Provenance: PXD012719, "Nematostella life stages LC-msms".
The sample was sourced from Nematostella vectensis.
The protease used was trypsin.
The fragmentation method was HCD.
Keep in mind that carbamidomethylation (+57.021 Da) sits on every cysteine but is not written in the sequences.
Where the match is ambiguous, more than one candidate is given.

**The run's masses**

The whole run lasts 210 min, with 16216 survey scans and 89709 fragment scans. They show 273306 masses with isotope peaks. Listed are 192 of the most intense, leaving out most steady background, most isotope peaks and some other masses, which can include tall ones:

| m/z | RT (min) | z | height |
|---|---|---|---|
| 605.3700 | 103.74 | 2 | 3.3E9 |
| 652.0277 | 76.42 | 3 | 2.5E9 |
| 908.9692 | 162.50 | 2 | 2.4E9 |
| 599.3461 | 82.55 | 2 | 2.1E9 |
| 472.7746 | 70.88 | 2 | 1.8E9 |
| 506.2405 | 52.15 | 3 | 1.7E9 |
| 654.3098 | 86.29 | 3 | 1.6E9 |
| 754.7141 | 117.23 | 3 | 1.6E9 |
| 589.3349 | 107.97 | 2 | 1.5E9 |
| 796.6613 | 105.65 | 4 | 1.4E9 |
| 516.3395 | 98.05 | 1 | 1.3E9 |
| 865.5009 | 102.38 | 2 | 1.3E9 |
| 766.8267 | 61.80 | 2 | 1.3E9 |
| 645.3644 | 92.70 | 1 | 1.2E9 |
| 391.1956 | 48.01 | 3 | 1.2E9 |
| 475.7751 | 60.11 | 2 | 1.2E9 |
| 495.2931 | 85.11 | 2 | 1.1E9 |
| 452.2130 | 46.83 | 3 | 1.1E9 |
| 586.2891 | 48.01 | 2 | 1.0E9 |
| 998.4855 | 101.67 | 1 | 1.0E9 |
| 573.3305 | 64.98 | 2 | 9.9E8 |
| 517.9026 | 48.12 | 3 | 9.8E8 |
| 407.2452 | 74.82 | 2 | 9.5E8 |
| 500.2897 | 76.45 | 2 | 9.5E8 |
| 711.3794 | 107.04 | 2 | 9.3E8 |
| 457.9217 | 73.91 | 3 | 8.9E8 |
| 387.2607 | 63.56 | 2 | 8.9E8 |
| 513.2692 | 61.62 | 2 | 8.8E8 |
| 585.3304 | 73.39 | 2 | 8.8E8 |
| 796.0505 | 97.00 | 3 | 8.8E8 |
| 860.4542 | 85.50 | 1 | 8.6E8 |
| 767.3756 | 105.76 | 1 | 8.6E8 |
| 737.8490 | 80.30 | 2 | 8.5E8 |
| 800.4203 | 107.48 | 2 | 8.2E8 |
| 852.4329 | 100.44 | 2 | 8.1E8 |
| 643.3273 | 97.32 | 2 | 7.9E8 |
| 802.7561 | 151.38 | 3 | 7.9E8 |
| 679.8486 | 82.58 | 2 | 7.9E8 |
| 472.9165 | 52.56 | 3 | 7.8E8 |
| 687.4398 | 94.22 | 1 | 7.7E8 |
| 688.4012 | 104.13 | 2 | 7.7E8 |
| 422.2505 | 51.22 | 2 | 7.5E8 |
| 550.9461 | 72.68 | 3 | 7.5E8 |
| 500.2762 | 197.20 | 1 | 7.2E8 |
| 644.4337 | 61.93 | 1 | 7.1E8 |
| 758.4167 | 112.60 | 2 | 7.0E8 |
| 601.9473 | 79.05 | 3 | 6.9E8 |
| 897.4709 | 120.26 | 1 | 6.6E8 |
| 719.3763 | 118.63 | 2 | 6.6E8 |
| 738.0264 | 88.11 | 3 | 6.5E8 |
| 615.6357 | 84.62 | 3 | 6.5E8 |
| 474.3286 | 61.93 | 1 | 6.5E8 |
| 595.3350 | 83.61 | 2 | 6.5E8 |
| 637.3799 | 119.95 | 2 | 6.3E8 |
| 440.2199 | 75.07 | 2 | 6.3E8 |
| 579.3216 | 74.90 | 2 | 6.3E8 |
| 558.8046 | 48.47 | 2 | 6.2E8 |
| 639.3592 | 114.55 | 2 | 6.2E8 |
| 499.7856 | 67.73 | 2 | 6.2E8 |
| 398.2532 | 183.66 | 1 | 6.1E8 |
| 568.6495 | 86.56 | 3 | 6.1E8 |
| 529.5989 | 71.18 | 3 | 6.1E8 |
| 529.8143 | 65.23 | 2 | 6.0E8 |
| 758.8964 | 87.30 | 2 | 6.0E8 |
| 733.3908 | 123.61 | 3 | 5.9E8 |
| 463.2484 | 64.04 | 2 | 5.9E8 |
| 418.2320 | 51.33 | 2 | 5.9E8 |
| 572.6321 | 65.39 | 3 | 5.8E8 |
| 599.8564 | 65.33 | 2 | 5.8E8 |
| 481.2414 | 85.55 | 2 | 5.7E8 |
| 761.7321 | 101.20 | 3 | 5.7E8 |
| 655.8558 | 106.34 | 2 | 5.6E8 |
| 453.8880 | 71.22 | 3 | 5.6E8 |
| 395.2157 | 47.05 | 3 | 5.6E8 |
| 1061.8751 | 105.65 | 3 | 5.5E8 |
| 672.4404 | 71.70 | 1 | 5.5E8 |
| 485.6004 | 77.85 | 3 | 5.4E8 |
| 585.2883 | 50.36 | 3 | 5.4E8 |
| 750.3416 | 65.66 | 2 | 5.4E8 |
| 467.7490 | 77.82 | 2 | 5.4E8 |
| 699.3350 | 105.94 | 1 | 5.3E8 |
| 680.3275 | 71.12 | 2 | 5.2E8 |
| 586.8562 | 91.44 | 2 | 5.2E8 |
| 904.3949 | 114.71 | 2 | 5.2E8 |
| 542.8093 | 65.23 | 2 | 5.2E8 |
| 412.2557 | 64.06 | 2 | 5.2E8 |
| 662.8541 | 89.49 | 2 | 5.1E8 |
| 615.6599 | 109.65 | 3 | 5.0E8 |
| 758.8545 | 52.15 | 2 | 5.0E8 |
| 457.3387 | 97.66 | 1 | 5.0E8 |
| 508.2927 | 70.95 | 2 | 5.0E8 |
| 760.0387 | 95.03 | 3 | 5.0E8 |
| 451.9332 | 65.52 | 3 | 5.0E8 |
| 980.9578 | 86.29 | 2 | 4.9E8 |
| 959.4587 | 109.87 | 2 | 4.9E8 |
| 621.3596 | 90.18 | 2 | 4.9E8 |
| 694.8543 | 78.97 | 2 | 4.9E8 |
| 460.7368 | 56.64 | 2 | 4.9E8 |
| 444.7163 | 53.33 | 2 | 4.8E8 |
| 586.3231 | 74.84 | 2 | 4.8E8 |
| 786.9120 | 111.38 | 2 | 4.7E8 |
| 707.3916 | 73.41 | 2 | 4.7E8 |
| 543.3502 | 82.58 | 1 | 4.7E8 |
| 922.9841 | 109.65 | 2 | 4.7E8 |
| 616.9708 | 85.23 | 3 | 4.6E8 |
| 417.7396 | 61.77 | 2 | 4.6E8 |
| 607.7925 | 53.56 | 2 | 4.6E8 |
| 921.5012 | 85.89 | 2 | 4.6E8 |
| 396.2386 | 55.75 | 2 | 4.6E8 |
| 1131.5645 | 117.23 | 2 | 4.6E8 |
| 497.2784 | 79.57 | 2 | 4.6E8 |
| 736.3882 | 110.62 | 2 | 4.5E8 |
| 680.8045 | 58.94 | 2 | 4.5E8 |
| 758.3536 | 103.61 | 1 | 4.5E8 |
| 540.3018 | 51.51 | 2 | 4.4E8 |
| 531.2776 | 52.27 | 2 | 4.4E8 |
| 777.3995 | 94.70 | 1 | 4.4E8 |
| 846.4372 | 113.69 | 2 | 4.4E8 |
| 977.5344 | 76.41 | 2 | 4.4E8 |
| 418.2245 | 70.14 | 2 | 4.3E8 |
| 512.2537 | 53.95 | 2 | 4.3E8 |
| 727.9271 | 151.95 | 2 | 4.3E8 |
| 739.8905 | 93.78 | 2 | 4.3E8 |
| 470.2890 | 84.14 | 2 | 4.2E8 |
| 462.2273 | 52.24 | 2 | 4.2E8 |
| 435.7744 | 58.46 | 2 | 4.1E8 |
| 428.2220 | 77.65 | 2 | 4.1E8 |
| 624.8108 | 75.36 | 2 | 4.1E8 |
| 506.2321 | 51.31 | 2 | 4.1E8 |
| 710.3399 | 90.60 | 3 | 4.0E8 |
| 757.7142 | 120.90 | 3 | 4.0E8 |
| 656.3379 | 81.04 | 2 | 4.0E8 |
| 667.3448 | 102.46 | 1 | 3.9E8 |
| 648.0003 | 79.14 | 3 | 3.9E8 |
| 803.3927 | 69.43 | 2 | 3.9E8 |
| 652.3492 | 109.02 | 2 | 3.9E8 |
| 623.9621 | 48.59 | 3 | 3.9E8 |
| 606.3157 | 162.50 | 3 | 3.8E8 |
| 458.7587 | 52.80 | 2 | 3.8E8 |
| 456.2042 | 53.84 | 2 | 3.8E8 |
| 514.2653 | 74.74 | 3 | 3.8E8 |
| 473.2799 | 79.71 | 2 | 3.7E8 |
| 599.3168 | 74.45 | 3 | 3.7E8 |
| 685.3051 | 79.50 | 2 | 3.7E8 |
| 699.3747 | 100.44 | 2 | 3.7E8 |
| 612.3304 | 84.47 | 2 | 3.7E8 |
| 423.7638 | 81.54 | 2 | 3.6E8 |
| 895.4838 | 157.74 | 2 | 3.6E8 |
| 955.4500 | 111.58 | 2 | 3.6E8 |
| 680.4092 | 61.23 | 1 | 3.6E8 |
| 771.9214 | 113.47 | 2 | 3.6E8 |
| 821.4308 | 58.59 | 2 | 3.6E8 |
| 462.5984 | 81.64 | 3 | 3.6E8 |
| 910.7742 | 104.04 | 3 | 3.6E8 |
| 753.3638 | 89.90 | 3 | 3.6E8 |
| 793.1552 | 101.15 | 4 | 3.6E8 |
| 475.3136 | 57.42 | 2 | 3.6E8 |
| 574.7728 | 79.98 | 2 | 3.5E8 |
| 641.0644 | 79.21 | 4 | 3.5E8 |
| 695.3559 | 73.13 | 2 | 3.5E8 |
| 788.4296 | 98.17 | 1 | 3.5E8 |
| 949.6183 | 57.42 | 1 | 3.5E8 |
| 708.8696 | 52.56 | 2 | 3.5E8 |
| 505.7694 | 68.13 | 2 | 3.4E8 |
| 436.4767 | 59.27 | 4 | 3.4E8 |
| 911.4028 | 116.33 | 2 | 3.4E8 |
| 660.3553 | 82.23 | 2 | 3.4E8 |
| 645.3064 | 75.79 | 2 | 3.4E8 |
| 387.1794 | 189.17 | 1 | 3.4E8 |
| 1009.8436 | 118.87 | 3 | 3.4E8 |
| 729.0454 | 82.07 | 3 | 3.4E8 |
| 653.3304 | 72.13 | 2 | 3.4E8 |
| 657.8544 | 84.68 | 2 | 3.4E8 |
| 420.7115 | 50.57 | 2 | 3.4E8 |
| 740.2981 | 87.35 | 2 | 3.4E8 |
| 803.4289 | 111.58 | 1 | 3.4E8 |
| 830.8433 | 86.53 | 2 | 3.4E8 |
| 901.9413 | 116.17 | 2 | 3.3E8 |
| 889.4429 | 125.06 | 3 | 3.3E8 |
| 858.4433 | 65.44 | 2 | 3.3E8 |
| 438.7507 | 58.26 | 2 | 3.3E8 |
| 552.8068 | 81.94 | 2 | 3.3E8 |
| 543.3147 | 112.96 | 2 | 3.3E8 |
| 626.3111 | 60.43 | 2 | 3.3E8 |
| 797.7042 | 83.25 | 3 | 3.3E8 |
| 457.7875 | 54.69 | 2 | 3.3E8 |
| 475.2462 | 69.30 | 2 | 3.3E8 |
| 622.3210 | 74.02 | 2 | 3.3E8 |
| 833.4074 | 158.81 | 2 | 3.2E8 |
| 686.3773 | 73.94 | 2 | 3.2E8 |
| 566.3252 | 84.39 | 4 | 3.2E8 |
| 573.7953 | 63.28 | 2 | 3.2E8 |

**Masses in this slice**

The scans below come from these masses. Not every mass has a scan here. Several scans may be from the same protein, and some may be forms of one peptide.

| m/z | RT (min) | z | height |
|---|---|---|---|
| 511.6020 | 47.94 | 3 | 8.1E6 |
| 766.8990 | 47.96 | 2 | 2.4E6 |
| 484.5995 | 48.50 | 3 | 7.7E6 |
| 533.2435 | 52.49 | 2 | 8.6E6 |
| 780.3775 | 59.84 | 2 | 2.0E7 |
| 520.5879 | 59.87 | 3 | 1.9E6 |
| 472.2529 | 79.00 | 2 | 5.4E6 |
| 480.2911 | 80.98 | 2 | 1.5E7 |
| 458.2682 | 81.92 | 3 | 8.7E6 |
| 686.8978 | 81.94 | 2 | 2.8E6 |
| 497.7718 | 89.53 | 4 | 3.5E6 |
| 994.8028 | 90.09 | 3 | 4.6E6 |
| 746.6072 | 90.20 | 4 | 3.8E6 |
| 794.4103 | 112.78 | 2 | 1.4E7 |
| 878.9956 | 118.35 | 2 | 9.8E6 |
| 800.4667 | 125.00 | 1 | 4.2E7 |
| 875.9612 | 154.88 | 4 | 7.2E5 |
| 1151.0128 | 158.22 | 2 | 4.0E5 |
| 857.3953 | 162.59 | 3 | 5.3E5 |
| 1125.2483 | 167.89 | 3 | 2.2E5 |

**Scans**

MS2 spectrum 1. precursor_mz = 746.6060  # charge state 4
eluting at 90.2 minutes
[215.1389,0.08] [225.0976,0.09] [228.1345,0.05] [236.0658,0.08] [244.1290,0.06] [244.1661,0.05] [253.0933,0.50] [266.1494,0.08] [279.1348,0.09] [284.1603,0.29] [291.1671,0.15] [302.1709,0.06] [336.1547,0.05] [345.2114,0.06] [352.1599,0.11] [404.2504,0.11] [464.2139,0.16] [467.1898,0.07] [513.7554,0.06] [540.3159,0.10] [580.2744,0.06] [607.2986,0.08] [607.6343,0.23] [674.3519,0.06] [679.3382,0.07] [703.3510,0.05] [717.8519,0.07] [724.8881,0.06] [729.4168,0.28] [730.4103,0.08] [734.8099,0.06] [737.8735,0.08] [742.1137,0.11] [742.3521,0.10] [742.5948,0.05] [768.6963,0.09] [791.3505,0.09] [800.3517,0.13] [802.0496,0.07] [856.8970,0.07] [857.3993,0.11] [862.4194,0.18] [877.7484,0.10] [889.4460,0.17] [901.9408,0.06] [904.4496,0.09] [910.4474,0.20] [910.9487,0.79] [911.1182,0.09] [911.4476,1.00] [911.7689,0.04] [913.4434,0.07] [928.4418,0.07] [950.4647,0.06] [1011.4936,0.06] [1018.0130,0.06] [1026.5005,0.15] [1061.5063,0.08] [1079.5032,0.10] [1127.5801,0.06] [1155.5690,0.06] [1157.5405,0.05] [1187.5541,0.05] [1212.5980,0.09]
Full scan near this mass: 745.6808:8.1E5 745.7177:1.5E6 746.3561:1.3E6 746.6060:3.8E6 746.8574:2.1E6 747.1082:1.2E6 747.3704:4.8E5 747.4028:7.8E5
Annotated peaks: 291.17 = y3+; 404.25 = y4+; 729.42 = y7+; 889.45 = y8+; 1026.50 = y9+; 513.76 = y9++; 1157.54 = y10+; 904.45 = y16++; 768.70 = y20+++; 877.75 = y23+++; 253.09 = b2+; 352.16 = b3+; 467.19 = b4+; 580.27 = b5+; 679.34 = b6+; 800.35 = b14++; 856.90 = b15++; 913.44 = b16++; 734.81 = b13-H2O++; 791.35 = b14-H2O++; 225.10 = a2+; 742.11 = precursor-NH3++++; 857.40 = b15++ isotope
Proposed sequence: DHVDIVHDDEHSSLILMHCPLDLSGK at M+1
Certainty: almost certain, 99%

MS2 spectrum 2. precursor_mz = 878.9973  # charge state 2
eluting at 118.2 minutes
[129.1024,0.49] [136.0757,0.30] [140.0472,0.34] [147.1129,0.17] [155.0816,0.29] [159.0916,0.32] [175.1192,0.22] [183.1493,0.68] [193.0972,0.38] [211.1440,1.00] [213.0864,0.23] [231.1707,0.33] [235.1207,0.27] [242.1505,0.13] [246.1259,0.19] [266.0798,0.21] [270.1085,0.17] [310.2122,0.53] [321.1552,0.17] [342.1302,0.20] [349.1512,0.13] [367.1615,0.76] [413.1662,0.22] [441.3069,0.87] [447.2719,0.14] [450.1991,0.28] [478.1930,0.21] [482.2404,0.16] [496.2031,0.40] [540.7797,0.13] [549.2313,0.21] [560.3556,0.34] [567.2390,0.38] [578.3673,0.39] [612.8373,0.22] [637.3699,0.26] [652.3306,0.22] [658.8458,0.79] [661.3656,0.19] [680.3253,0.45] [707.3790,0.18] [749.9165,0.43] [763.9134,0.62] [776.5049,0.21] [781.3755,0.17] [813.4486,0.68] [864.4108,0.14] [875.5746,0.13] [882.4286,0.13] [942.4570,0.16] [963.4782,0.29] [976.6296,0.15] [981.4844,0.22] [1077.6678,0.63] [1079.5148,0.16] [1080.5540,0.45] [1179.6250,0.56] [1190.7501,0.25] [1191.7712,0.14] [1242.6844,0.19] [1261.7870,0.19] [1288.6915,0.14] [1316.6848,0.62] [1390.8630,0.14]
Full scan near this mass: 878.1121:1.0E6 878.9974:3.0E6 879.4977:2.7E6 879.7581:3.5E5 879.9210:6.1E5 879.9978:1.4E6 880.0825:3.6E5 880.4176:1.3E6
Annotated peaks: 231.17 = y2+; 441.31 = y4+; 578.37 = y5+; 776.50 = y7+; 875.57 = y8+; 1077.67 = y10+; 1190.75 = y11+; 1261.79 = y12+; 155.08 = b2+; 367.16 = b4+; 496.20 = b5+; 567.24 = b6+; 680.33 = b7+; 781.38 = b8+; 882.43 = b9+; 981.48 = b10+; 1080.55 = b11+; 1179.63 = b12+; 1316.68 = b13+; 658.85 = b13++; 707.38 = b14++; 763.91 = b15++; 813.45 = b16++; 349.15 = b4-H2O+; 478.19 = b5-H2O+; 549.23 = b6-H2O+; 864.41 = b9-H2O+; 963.48 = b10-H2O+; 652.33 = a7+; 1288.69 = a13+; 183.15 = internal PI-CO; 211.14 = internal PI; 213.09 = internal PD; 235.12 = internal HP; 270.11 = internal GPD; 310.21 = internal PIV; 342.13 = internal PDE; 413.17 = internal PDEA; 447.27 = internal VHPI
Proposed sequence: PGPDEAITTVVVHPIVL
Certainty: almost certain, 99%

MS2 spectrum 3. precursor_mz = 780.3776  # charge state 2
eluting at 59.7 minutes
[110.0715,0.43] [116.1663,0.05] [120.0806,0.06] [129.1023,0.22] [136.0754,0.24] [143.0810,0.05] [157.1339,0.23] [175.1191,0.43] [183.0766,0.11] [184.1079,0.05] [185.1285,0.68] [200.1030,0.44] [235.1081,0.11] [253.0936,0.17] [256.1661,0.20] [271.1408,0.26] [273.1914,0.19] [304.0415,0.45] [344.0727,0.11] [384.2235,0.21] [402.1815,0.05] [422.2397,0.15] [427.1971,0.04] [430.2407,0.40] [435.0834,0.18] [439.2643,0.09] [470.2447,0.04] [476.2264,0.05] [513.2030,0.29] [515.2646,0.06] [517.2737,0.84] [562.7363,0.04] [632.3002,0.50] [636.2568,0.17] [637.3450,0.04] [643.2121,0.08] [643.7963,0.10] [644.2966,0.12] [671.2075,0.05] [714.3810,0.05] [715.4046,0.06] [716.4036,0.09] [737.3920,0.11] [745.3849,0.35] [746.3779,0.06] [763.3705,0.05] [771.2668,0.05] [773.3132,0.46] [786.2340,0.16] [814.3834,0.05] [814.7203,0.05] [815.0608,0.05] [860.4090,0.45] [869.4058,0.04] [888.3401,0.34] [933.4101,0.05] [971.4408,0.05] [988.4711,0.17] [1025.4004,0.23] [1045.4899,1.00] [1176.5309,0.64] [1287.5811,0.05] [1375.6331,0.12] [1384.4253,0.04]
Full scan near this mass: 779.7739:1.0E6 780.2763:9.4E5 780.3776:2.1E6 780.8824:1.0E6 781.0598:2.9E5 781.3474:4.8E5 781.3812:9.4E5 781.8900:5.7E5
Annotated peaks: 175.12 = y1+; 430.24 = y4+; 517.27 = y5+; 632.30 = y6+; 745.38 = y7+; 860.41 = y8+; 988.47 = y9+; 1045.49 = y10+; 1176.53 = y11+; 1375.63 = y13+; 185.13 = b2+; 256.17 = b3+; 384.22 = b4+; 515.26 = b5+; 971.44 = y9-NH3+; 643.80 = y12-H2O++; 157.13 = a2+; 143.08 = internal AA; 200.10 = internal AQ; 271.14 = internal AAQ; 402.18 = internal AAQM; 644.30 = y12-H2O++ isotope
Proposed sequence: LAAQMGQDIDSPSAR
Certainty: almost certain, 99%

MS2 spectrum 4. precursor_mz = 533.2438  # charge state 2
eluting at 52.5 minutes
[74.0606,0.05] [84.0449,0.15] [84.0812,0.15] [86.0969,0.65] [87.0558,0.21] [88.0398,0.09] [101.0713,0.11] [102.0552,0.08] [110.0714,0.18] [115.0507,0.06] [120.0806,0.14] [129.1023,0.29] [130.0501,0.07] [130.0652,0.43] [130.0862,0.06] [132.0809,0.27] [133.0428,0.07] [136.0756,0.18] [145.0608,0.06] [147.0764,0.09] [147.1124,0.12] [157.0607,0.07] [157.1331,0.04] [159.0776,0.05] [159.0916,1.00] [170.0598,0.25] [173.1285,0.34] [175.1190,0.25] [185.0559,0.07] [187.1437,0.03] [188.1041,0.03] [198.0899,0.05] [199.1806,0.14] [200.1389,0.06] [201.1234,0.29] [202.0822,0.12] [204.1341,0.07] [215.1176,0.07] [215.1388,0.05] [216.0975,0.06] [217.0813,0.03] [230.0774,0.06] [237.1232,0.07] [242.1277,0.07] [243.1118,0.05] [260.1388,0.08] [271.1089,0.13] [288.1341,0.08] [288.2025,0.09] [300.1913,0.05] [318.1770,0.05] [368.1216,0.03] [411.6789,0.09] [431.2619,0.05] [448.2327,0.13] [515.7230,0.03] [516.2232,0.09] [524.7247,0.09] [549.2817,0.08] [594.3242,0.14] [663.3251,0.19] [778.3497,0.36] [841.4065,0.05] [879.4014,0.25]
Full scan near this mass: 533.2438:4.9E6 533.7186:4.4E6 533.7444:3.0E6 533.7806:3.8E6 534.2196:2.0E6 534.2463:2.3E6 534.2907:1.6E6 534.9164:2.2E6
Annotated peaks: 175.12 = y1+; 288.20 = y2+; 448.23 = y3+; 549.28 = y4+; 663.33 = y5+; 778.35 = y6+; 879.40 = y7+; 288.13 = b2+; 260.14 = a2+; 524.72 = precursor-NH3++; 74.06 = Imm-T; 86.10 = Imm-L/I; 87.06 = Imm-N; 88.04 = Imm-D; 133.04 = Imm-C(cam); 159.09 = Imm-W
Proposed sequence: WTDNTCIR
Certainty: almost certain, 99%

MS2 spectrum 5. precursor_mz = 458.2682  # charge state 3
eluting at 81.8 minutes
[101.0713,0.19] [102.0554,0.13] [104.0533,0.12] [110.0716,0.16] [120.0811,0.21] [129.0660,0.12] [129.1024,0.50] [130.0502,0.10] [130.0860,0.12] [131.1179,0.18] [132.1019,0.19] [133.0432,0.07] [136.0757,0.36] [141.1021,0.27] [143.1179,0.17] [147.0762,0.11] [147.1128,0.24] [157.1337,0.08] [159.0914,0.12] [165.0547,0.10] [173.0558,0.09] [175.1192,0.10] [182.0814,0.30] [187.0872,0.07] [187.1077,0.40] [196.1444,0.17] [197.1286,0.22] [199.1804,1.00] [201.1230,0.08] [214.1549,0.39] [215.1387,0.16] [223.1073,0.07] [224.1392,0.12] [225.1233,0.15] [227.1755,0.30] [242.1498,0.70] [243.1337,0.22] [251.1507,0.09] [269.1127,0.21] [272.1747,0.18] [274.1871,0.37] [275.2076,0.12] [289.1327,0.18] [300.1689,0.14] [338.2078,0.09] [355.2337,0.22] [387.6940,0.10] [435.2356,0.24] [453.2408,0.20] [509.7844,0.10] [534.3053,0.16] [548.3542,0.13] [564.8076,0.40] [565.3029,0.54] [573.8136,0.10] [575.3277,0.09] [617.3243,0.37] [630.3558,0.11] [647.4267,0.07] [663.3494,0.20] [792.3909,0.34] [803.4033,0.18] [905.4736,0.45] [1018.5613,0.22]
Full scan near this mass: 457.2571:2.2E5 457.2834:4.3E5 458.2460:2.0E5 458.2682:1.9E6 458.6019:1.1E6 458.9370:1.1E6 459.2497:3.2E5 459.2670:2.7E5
Annotated peaks: 147.11 = y1+; 275.21 = y2+; 435.24 = y3+; 534.31 = y4+; 663.35 = y5+; 792.39 = y6+; 905.47 = y7+; 453.24 = y7++; 1018.56 = y8+; 509.78 = y8++; 573.81 = y9++; 630.36 = y10++; 227.18 = b2+; 355.23 = b3+; 129.10 = y1-H2O+; 130.09 = y1-NH3+; 387.69 = y6-H2O++; 564.81 = y9-H2O++; 565.30 = y9-NH3++; 338.21 = b3-NH3+; 199.18 = a2+; 101.07 = Imm-Q; 102.06 = Imm-E; 133.04 = Imm-C(cam)
Proposed sequence: ILQILEEVCKK
Certainty: almost certain, 99%

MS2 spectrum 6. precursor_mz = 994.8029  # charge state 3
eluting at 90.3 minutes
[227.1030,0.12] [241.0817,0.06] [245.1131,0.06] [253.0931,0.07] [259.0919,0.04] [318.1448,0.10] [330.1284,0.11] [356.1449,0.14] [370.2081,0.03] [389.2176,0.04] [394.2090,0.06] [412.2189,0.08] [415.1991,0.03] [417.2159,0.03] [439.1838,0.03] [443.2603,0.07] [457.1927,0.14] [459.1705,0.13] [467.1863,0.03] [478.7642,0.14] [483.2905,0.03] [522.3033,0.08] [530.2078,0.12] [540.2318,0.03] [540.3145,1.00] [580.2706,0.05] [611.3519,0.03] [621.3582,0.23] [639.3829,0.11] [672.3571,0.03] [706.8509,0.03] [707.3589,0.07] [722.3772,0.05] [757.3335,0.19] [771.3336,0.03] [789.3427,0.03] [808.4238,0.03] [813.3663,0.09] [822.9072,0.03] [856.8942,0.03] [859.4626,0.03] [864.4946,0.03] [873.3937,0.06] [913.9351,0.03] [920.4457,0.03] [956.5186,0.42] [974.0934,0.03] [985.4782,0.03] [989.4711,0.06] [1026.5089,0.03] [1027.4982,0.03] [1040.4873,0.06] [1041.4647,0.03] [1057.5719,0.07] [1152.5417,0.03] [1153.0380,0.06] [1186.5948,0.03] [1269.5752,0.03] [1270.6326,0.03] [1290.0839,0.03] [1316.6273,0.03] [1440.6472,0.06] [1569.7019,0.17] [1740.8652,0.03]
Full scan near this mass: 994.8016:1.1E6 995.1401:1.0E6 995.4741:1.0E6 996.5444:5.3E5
Annotated peaks: 1026.51 = y9+; 1270.63 = y11+; 1152.54 = y20++; 253.09 = b2+; 467.19 = b4+; 580.27 = b5+; 856.89 = b15++; 1290.08 = b22++; 1153.04 = y20++ isotope
Proposed sequence: DHVDIVHDDEHSSLILMHCPLDLSGK
Certainty: more likely than not, 80%

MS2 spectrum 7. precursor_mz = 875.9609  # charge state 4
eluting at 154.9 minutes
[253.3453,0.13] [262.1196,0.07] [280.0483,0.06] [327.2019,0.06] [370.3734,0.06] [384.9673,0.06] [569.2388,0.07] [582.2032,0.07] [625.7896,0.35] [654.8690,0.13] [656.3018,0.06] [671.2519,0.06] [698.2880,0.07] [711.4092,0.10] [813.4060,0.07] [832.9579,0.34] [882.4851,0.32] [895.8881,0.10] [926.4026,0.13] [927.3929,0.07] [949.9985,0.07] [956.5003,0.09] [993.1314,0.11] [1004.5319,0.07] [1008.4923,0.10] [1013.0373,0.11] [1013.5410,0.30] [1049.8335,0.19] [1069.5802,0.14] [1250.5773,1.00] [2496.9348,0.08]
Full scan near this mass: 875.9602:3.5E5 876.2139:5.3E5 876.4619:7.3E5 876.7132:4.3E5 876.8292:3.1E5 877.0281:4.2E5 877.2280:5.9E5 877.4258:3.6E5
Annotated peaks: 569.24 = y4+; 698.29 = y5+; 926.40 = y7+; 1250.58 = y10+; 625.79 = y10++; 654.87 = b11++; 711.41 = b12++; 832.96 = b14++; 882.49 = b15++; 1013.04 = b17++; 1069.58 = b18++; 1004.53 = b17-NH3++; 262.12 = internal FN
Proposed sequence: KLPVNHTIIYELQDVFNLLPNLDIEDFCK
Certainty: highly likely, 90%

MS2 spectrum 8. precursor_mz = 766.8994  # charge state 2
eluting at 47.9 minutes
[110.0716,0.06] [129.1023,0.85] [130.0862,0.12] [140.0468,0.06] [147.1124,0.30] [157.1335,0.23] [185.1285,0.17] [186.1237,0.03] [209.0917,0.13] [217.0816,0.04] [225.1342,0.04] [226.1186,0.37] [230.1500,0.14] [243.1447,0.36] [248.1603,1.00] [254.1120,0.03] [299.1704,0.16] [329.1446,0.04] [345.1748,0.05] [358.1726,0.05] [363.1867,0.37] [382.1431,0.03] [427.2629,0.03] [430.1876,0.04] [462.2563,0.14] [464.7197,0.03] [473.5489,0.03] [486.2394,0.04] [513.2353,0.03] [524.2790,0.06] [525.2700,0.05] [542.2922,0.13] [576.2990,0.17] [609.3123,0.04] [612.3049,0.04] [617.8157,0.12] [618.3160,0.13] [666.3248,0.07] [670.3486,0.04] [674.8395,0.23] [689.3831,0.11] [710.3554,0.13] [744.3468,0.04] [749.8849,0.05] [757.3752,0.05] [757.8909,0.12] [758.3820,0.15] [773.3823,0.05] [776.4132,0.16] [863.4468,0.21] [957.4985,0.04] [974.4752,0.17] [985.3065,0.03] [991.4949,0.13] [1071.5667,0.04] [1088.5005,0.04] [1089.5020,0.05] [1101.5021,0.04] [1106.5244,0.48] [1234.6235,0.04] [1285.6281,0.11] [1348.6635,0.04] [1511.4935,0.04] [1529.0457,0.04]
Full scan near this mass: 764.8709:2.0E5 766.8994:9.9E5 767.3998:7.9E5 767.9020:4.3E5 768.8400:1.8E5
Annotated peaks: 147.11 = y1+; 248.16 = y2+; 363.19 = y3+; 462.26 = y4+; 576.30 = y5+; 689.38 = y6+; 776.41 = y7+; 863.45 = y8+; 991.49 = y9+; 1106.52 = y10+; 1234.62 = y11+; 617.82 = y11++; 1348.66 = y12+; 674.84 = y12++; 710.36 = y13++; 185.13 = b2+; 299.17 = b3+; 427.26 = b4+; 542.29 = b5+; 670.35 = b6+; 757.38 = b7+; 957.50 = b9+; 1285.63 = b12+; 129.10 = y1-H2O+; 130.09 = y1-NH3+; 230.15 = y2-H2O+; 345.17 = y3-H2O+; 974.48 = y9-NH3+; 1089.50 = y10-NH3+; 609.31 = y11-NH3++; 666.32 = y12-NH3++; 524.28 = b5-H2O+; 525.27 = b5-NH3+; 157.13 = a2+; 757.89 = precursor-H2O++; 758.38 = precursor-NH3++; 217.08 = internal DT; 243.14 = internal NK; 329.14 = internal NVD; 358.17 = internal NKD; 618.32 = y11++ isotope
Proposed sequence: LANKDQSSLNVDTK
Certainty: almost certain, 99%

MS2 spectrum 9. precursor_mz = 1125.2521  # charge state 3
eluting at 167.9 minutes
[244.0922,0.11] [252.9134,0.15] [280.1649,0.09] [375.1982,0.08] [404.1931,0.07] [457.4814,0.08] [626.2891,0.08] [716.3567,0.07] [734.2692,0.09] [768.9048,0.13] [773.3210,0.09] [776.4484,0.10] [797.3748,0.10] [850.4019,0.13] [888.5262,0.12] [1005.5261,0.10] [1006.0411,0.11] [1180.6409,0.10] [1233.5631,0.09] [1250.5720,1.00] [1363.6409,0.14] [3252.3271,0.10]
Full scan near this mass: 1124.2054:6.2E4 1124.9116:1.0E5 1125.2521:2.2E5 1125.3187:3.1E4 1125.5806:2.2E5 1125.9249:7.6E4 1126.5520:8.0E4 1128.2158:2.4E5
Annotated peaks: 1250.57 = y10+; 1363.64 = y11+; 888.53 = b8+; 1180.64 = b10+; 768.90 = b13++; 1005.53 = b17++; 1233.56 = y10-NH3+; 244.09 = internal QD; 375.20 = internal FNL
Proposed sequence: LPVNHTIIYELQDVFNLLPNLDIEDFCK at M+1
Certainty: about even, 60%

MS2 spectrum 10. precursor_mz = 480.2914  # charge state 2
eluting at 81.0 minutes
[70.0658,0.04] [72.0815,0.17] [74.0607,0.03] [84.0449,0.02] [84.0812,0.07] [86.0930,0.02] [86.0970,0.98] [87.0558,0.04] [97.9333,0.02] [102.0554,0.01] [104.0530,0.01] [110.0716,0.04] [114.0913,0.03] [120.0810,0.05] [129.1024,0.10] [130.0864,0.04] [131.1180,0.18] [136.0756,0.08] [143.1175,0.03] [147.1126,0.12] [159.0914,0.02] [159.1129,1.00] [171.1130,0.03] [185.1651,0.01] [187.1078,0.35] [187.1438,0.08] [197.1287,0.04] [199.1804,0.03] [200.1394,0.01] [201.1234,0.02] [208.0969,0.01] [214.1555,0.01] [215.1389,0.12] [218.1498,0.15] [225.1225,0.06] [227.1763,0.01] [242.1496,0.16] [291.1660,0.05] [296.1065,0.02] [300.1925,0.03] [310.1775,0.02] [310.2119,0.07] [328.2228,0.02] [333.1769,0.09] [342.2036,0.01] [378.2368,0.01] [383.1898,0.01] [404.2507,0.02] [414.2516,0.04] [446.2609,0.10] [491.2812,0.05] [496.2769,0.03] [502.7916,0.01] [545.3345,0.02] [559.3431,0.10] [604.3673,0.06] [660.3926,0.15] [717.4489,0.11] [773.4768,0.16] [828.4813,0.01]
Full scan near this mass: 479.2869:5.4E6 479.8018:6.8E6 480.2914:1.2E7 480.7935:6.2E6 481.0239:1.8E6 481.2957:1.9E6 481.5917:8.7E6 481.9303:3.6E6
Annotated peaks: 147.11 = y1+; 218.15 = y2+; 333.18 = y3+; 446.26 = y4+; 559.34 = y5+; 660.39 = y6+; 773.48 = y7+; 187.11 = b2+; 300.19 = b3+; 129.10 = y1-H2O+; 130.09 = y1-NH3+; 200.14 = y2-H2O+; 201.12 = y2-NH3+; 378.24 = y7-H2O++; 159.11 = a2+; 187.14 = internal LT-CO; 197.13 = internal LT-H2O; 199.18 = internal II-CO; 215.14 = internal LT; 227.18 = internal II; 310.21 = internal LTI-H2O; 328.22 = internal LTI; 342.20 = internal IID; 72.08 = Imm-V; 74.06 = Imm-T; 84.08 = Imm-K-NH3; 86.10 = Imm-L/I
Proposed sequence: SVLTIIDAK
Certainty: almost certain, 99%

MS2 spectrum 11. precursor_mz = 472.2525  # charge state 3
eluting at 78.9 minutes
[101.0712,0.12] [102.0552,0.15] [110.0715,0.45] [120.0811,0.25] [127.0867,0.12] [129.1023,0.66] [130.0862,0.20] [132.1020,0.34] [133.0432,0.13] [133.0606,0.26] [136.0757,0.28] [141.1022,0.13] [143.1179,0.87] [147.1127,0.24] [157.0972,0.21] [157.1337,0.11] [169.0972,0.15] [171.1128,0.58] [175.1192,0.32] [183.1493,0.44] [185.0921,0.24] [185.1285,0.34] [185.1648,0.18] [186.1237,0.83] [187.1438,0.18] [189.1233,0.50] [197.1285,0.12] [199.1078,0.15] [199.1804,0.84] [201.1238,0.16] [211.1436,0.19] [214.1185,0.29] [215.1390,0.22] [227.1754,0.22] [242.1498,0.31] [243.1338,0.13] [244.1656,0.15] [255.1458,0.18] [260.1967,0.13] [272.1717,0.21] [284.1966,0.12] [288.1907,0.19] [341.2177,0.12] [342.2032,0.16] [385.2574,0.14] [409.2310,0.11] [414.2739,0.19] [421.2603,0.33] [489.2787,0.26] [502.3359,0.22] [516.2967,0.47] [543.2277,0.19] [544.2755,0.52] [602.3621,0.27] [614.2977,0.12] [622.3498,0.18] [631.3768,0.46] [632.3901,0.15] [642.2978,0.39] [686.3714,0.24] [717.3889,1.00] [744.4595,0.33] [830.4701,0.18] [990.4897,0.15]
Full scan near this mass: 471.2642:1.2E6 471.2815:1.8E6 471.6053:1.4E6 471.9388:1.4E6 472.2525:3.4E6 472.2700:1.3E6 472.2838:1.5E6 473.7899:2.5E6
Annotated peaks: 147.11 = y1+; 990.49 = y8+; 544.28 = y9++; 214.12 = b2+; 129.10 = y1-H2O+; 130.09 = y1-NH3+; 186.12 = a2+; 102.06 = Imm-E; 110.07 = Imm-H; 120.08 = Imm-F
Proposed sequence: NVIPSLEETFHK at M+1
Certainty: more likely than not, 65%

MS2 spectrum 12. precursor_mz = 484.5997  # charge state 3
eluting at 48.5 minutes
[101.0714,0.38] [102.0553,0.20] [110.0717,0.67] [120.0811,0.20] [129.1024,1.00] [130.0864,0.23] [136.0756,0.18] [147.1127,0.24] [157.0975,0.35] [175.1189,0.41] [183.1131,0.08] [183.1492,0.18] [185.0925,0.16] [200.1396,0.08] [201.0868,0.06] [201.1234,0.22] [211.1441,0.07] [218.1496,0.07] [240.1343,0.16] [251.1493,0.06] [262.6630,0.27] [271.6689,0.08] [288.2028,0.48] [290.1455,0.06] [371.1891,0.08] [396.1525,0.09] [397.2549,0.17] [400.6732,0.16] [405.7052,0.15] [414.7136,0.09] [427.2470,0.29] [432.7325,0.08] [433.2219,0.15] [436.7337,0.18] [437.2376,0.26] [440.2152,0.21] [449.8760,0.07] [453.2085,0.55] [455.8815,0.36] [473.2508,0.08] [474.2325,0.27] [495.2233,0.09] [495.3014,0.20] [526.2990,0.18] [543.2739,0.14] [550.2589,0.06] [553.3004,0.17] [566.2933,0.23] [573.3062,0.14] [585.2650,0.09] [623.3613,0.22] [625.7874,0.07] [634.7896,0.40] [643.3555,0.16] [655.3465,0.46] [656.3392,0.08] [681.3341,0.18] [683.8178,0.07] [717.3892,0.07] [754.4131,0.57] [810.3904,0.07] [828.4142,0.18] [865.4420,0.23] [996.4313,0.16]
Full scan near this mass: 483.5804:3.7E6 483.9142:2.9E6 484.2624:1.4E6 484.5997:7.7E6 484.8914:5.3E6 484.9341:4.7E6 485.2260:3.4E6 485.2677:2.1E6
Annotated peaks: 175.12 = y1+; 290.15 = y2+; 474.23 = y4+; 573.31 = y5+; 828.41 = y8+; 414.71 = y8++; 495.30 = b4+; 623.36 = b5+; 656.34 = y6-H2O+; 405.71 = y8-H2O++; 101.07 = a1+
Proposed sequence: QRPLQPGTVSPDR at M+1
Certainty: more likely than not, 80%

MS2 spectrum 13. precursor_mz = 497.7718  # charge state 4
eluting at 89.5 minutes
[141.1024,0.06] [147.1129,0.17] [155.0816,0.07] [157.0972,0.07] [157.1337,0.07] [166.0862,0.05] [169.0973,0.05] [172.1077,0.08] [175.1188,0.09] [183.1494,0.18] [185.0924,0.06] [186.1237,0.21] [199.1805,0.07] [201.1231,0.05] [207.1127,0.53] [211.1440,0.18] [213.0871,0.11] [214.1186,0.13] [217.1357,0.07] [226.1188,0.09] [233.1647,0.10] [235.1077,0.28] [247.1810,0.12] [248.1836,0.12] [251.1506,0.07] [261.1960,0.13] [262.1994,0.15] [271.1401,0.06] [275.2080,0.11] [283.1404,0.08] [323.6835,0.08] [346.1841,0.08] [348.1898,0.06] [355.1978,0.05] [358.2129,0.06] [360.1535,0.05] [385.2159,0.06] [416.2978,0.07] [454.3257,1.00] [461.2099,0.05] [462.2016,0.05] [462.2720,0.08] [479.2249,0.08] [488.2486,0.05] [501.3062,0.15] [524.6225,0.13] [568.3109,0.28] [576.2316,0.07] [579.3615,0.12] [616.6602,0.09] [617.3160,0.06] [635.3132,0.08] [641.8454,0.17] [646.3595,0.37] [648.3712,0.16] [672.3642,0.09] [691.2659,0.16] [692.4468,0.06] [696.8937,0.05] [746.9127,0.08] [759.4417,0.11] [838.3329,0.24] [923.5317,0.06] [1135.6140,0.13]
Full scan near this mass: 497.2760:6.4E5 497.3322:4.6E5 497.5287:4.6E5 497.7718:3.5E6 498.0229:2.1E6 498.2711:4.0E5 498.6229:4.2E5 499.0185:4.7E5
Annotated peaks: 147.11 = y1+; 275.21 = y2+; 501.31 = y4+; 648.37 = y5+; 923.53 = y7+; 462.27 = y7++; 1135.61 = y9+; 568.31 = y9++; 641.85 = y10++; 746.91 = y12++; 214.12 = b2+; 271.14 = b3+; 759.44 = y6-NH3+; 479.22 = b5-NH3+; 186.12 = a2+; 283.14 = internal GPQ; 355.20 = internal PEK; 358.21 = internal PLF; 360.15 = internal FPD; 488.25 = internal PDFK
Proposed sequence: NVGPQPLFPDFKFPEKK
Certainty: almost certain, 99%

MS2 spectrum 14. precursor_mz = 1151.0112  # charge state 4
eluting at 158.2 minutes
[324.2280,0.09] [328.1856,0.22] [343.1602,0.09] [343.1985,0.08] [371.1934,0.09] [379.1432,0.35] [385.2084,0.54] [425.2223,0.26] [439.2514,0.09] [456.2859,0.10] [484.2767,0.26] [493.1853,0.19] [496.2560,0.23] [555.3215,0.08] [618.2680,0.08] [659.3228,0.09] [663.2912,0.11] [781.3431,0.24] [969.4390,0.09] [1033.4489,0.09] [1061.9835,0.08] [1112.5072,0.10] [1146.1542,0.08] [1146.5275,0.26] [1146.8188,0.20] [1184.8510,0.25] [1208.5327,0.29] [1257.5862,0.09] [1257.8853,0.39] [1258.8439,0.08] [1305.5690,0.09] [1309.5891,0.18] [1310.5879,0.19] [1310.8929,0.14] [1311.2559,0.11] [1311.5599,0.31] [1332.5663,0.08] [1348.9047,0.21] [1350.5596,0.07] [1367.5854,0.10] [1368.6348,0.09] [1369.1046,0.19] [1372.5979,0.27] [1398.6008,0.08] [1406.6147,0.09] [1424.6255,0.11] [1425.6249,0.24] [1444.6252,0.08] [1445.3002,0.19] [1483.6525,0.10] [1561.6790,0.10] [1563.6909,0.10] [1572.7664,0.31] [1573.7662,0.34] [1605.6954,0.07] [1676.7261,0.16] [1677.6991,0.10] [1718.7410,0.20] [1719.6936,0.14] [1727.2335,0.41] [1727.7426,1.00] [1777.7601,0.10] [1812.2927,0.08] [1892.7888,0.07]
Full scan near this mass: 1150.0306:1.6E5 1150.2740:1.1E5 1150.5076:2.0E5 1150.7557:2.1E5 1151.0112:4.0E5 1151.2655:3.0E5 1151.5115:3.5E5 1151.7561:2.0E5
Annotated peaks: 425.22 = y3+; 496.26 = y4+; 659.32 = y5+; 1033.45 = y8+; 1146.53 = y9+; 1309.59 = y10+; 1424.63 = y11+; 1561.68 = y12+; 781.34 = y12++; 1676.73 = y13+; 1061.98 = y16++; 1425.62 = y22++; 1727.23 = y27++; 1184.85 = y28+++; 1812.29 = y29++; 1208.53 = y29+++; 1310.89 = y31+++; 385.21 = b4+; 484.28 = b5+; 555.32 = b6+; 1332.57 = b23++; 1727.74 = b29++; 1406.61 = y11-H2O+; 1718.74 = b29-H2O++; 328.19 = internal VLD; 379.14 = internal CFA; 1310.59 = y10+ isotope
Proposed sequence: GVLDVAN(deam)CFAVPFDEDDRDQNVWFLDHDYLENMYAMFK at M+1
Certainty: more likely than not, 75%
Alternative assignments: GVLDVANCFAVPFDEDDRDQN(deam)VWFLDHDYLENMYAMFK at M+1 (less likely, 10%); GVLDVANCFAVPFDEDDRDQNVWFLDHDYLENMYAMFK at M+2 (less likely, 5%)

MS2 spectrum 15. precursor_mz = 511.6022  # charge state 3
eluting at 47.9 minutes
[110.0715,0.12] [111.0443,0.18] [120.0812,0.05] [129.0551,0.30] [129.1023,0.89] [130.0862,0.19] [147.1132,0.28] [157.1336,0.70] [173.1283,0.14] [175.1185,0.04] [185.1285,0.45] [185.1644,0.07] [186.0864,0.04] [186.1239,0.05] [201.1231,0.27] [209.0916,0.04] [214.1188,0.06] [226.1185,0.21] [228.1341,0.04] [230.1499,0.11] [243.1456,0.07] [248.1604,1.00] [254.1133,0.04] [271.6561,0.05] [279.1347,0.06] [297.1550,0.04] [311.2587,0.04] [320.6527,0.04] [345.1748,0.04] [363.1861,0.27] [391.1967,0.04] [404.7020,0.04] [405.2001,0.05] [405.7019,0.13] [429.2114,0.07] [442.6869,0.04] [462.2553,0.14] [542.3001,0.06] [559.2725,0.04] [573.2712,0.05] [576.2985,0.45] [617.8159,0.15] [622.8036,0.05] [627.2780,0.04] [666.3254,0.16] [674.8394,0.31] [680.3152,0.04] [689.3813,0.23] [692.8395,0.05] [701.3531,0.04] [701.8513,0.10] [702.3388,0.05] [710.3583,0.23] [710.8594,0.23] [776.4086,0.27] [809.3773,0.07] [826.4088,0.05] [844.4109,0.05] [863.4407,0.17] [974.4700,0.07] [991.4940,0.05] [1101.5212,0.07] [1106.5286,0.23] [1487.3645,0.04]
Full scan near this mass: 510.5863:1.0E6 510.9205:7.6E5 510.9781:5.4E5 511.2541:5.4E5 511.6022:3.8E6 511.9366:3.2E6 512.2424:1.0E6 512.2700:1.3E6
The same neutral mass as scan 8, at another charge and at about the same time. Recurring here: that scan's y6+, y7+, y8+, y9+, y10+, y11++, y12++ and y13++.
Annotated peaks: 147.11 = y1+; 248.16 = y2+; 363.19 = y3+; 462.26 = y4+; 576.30 = y5+; 689.38 = y6+; 776.41 = y7+; 863.44 = y8+; 991.49 = y9+; 1106.53 = y10+; 617.82 = y11++; 674.84 = y12++; 710.36 = y13++; 185.13 = b2+; 542.30 = b5+; 844.41 = b8+; 129.10 = y1-H2O+; 130.09 = y1-NH3+; 230.15 = y2-H2O+; 345.17 = y3-H2O+; 559.27 = y5-NH3+; 974.47 = y9-NH3+; 666.33 = y12-NH3++; 701.35 = y13-H2O++; 701.85 = y13-NH3++; 826.41 = b8-H2O+; 157.13 = a2+; 173.13 = internal SL-CO; 186.09 = internal AN; 186.12 = internal NV-CO; 201.12 = internal SL; 214.12 = internal NV; 228.13 = internal LN; 243.15 = internal NK; 429.21 = internal ANKD; 710.86 = y13++ isotope
Proposed sequence: LANKDQSSLNVDTK
Certainty: almost certain, 99%

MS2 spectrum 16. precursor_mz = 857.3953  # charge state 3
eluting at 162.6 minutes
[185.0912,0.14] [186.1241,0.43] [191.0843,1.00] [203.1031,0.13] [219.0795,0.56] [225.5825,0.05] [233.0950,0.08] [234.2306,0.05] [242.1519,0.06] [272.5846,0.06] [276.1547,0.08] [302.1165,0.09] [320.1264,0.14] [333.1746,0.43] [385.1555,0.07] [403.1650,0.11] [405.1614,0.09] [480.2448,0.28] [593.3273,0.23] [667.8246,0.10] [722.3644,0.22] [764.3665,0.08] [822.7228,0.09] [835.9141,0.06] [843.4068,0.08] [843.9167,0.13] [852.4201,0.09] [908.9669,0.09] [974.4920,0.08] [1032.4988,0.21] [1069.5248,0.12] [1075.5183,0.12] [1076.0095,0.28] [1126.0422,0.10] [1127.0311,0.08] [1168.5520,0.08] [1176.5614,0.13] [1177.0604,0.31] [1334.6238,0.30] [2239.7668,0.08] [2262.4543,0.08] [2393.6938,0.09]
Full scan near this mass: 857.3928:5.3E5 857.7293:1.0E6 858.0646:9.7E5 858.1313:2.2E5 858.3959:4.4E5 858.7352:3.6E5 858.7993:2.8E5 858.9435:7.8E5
Annotated peaks: 276.15 = y2+; 333.17 = y3+; 480.24 = y4+; 593.33 = y5+; 722.36 = y6+; 1069.52 = y9+; 1334.62 = y11+; 667.82 = y11++; 852.42 = y14++; 908.97 = y15++; 974.49 = y16++; 1075.52 = y18++; 1126.04 = y19++; 1176.56 = y20++; 219.08 = b2+; 320.13 = b3+; 843.41 = y14-H2O++; 843.92 = y14-NH3++; 302.12 = b3-H2O+; 403.17 = b4-H2O+; 191.08 = a2+; 185.09 = internal TT-H2O; 186.12 = internal GK; 203.10 = internal TT; 233.10 = internal MT; 242.15 = internal IQ; 405.16 = internal TTSD; 1177.06 = y20++ isotope
Proposed sequence: SMTTSDMIQQIHQAFEELFGKE
Certainty: highly likely, 90%

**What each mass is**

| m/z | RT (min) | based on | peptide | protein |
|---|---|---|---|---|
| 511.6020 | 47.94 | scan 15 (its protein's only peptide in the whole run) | LANKDQSSLNVDTK | SCP domain-containing protein (A7SA39) (rests on one peptide) |
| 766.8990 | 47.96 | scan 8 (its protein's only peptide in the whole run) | LANKDQSSLNVDTK | SCP domain-containing protein (A7SA39) (rests on one peptide) |
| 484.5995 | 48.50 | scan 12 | QRPLQPGTVSPDR at M+1 (uncertain) | UBX domain-containing protein (A7RUJ0), if the peptide is right |
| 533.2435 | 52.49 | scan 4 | WTDNTCIR | Metalloendopeptidase (A7S4I5) |
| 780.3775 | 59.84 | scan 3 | LAAQMGQDIDSPSAR | Metalloendopeptidase (A7S4I5) |
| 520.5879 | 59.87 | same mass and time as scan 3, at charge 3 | LAAQMGQDIDSPSAR | Metalloendopeptidase (A7S4I5) |
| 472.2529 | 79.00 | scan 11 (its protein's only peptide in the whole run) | NVIPSLEETFHK at M+1 (uncertain) | v1g162096, if the peptide is right (rests on one peptide) |
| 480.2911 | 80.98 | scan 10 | SVLTIIDAK | Ig-like domain-containing protein (A7RGM2) |
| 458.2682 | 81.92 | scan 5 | ILQILEEVCKK | UBX domain-containing protein (A7RUJ0) |
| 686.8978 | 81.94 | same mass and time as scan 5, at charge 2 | ILQILEEVCKK | UBX domain-containing protein (A7RUJ0) |
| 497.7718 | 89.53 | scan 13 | NVGPQPLFPDFKFPEKK | UBX domain-containing protein (A7RUJ0) |
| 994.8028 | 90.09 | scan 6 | DHVDIVHDDEHSSLILMHCPLDLSGK (uncertain) | Ig-like domain-containing protein (A7RGM2), if the peptide is right |
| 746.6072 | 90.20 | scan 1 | DHVDIVHDDEHSSLILMHCPLDLSGK at M+1 | Ig-like domain-containing protein (A7RGM2) |
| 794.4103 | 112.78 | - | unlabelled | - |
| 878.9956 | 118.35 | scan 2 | PGPDEAITTVVVHPIVL | 26S proteasome non-ATPase regulatory subunit 7 (A7RRK5) |
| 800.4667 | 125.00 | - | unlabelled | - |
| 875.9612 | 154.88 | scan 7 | KLPVNHTIIYELQDVFNLLPNLDIEDFCK | 26S proteasome non-ATPase regulatory subunit 7 (A7RRK5) |
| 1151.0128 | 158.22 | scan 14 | GVLDVAN(deam)CFAVPFDEDDRDQNVWFLDHDYLENMYAMFK at M+1 (uncertain) | 26S proteasome non-ATPase regulatory subunit 7 (A7RRK5) |
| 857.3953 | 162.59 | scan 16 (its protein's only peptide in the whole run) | SMTTSDMIQQIHQAFEELFGKE | v1g162096 (rests on one peptide) |
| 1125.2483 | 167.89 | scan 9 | LPVNHTIIYELQDVFNLLPNLDIEDFCK at M+1 (uncertain) | 26S proteasome non-ATPase regulatory subunit 7 (A7RRK5), if the peptide is right |

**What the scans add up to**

- Scans 1 and 10: 2 peptides of Ig-like domain-containing protein (NEMVEDRAFT_v1g81070, A7RGM2). These scans cover residues 147-172 and 415-423 of its 545 residues. Scan 6 may belong here too.
- Scans 2, 7 and 14: 3 peptides of 26S proteasome non-ATPase regulatory subunit 7 (NEMVEDRAFT_v1g161920, A7RRK5). These scans cover residues 2-18, 48-85 and 221-249 of its 335 residues. Scan 9 may belong here too.
- Scans 3 and 4: 2 peptides of Metalloendopeptidase (NEMVEDRAFT_v1g104208, A7S4I5). These scans cover residues 19-33 and 69-76 of its 225 residues.
- Scans 5 and 13: 2 peptides of UBX domain-containing protein (NEMVEDRAFT_v1g236653, A7RUJ0). These scans cover residues 27-37 and 296-312 of its 575 residues. Scan 12 may belong here too.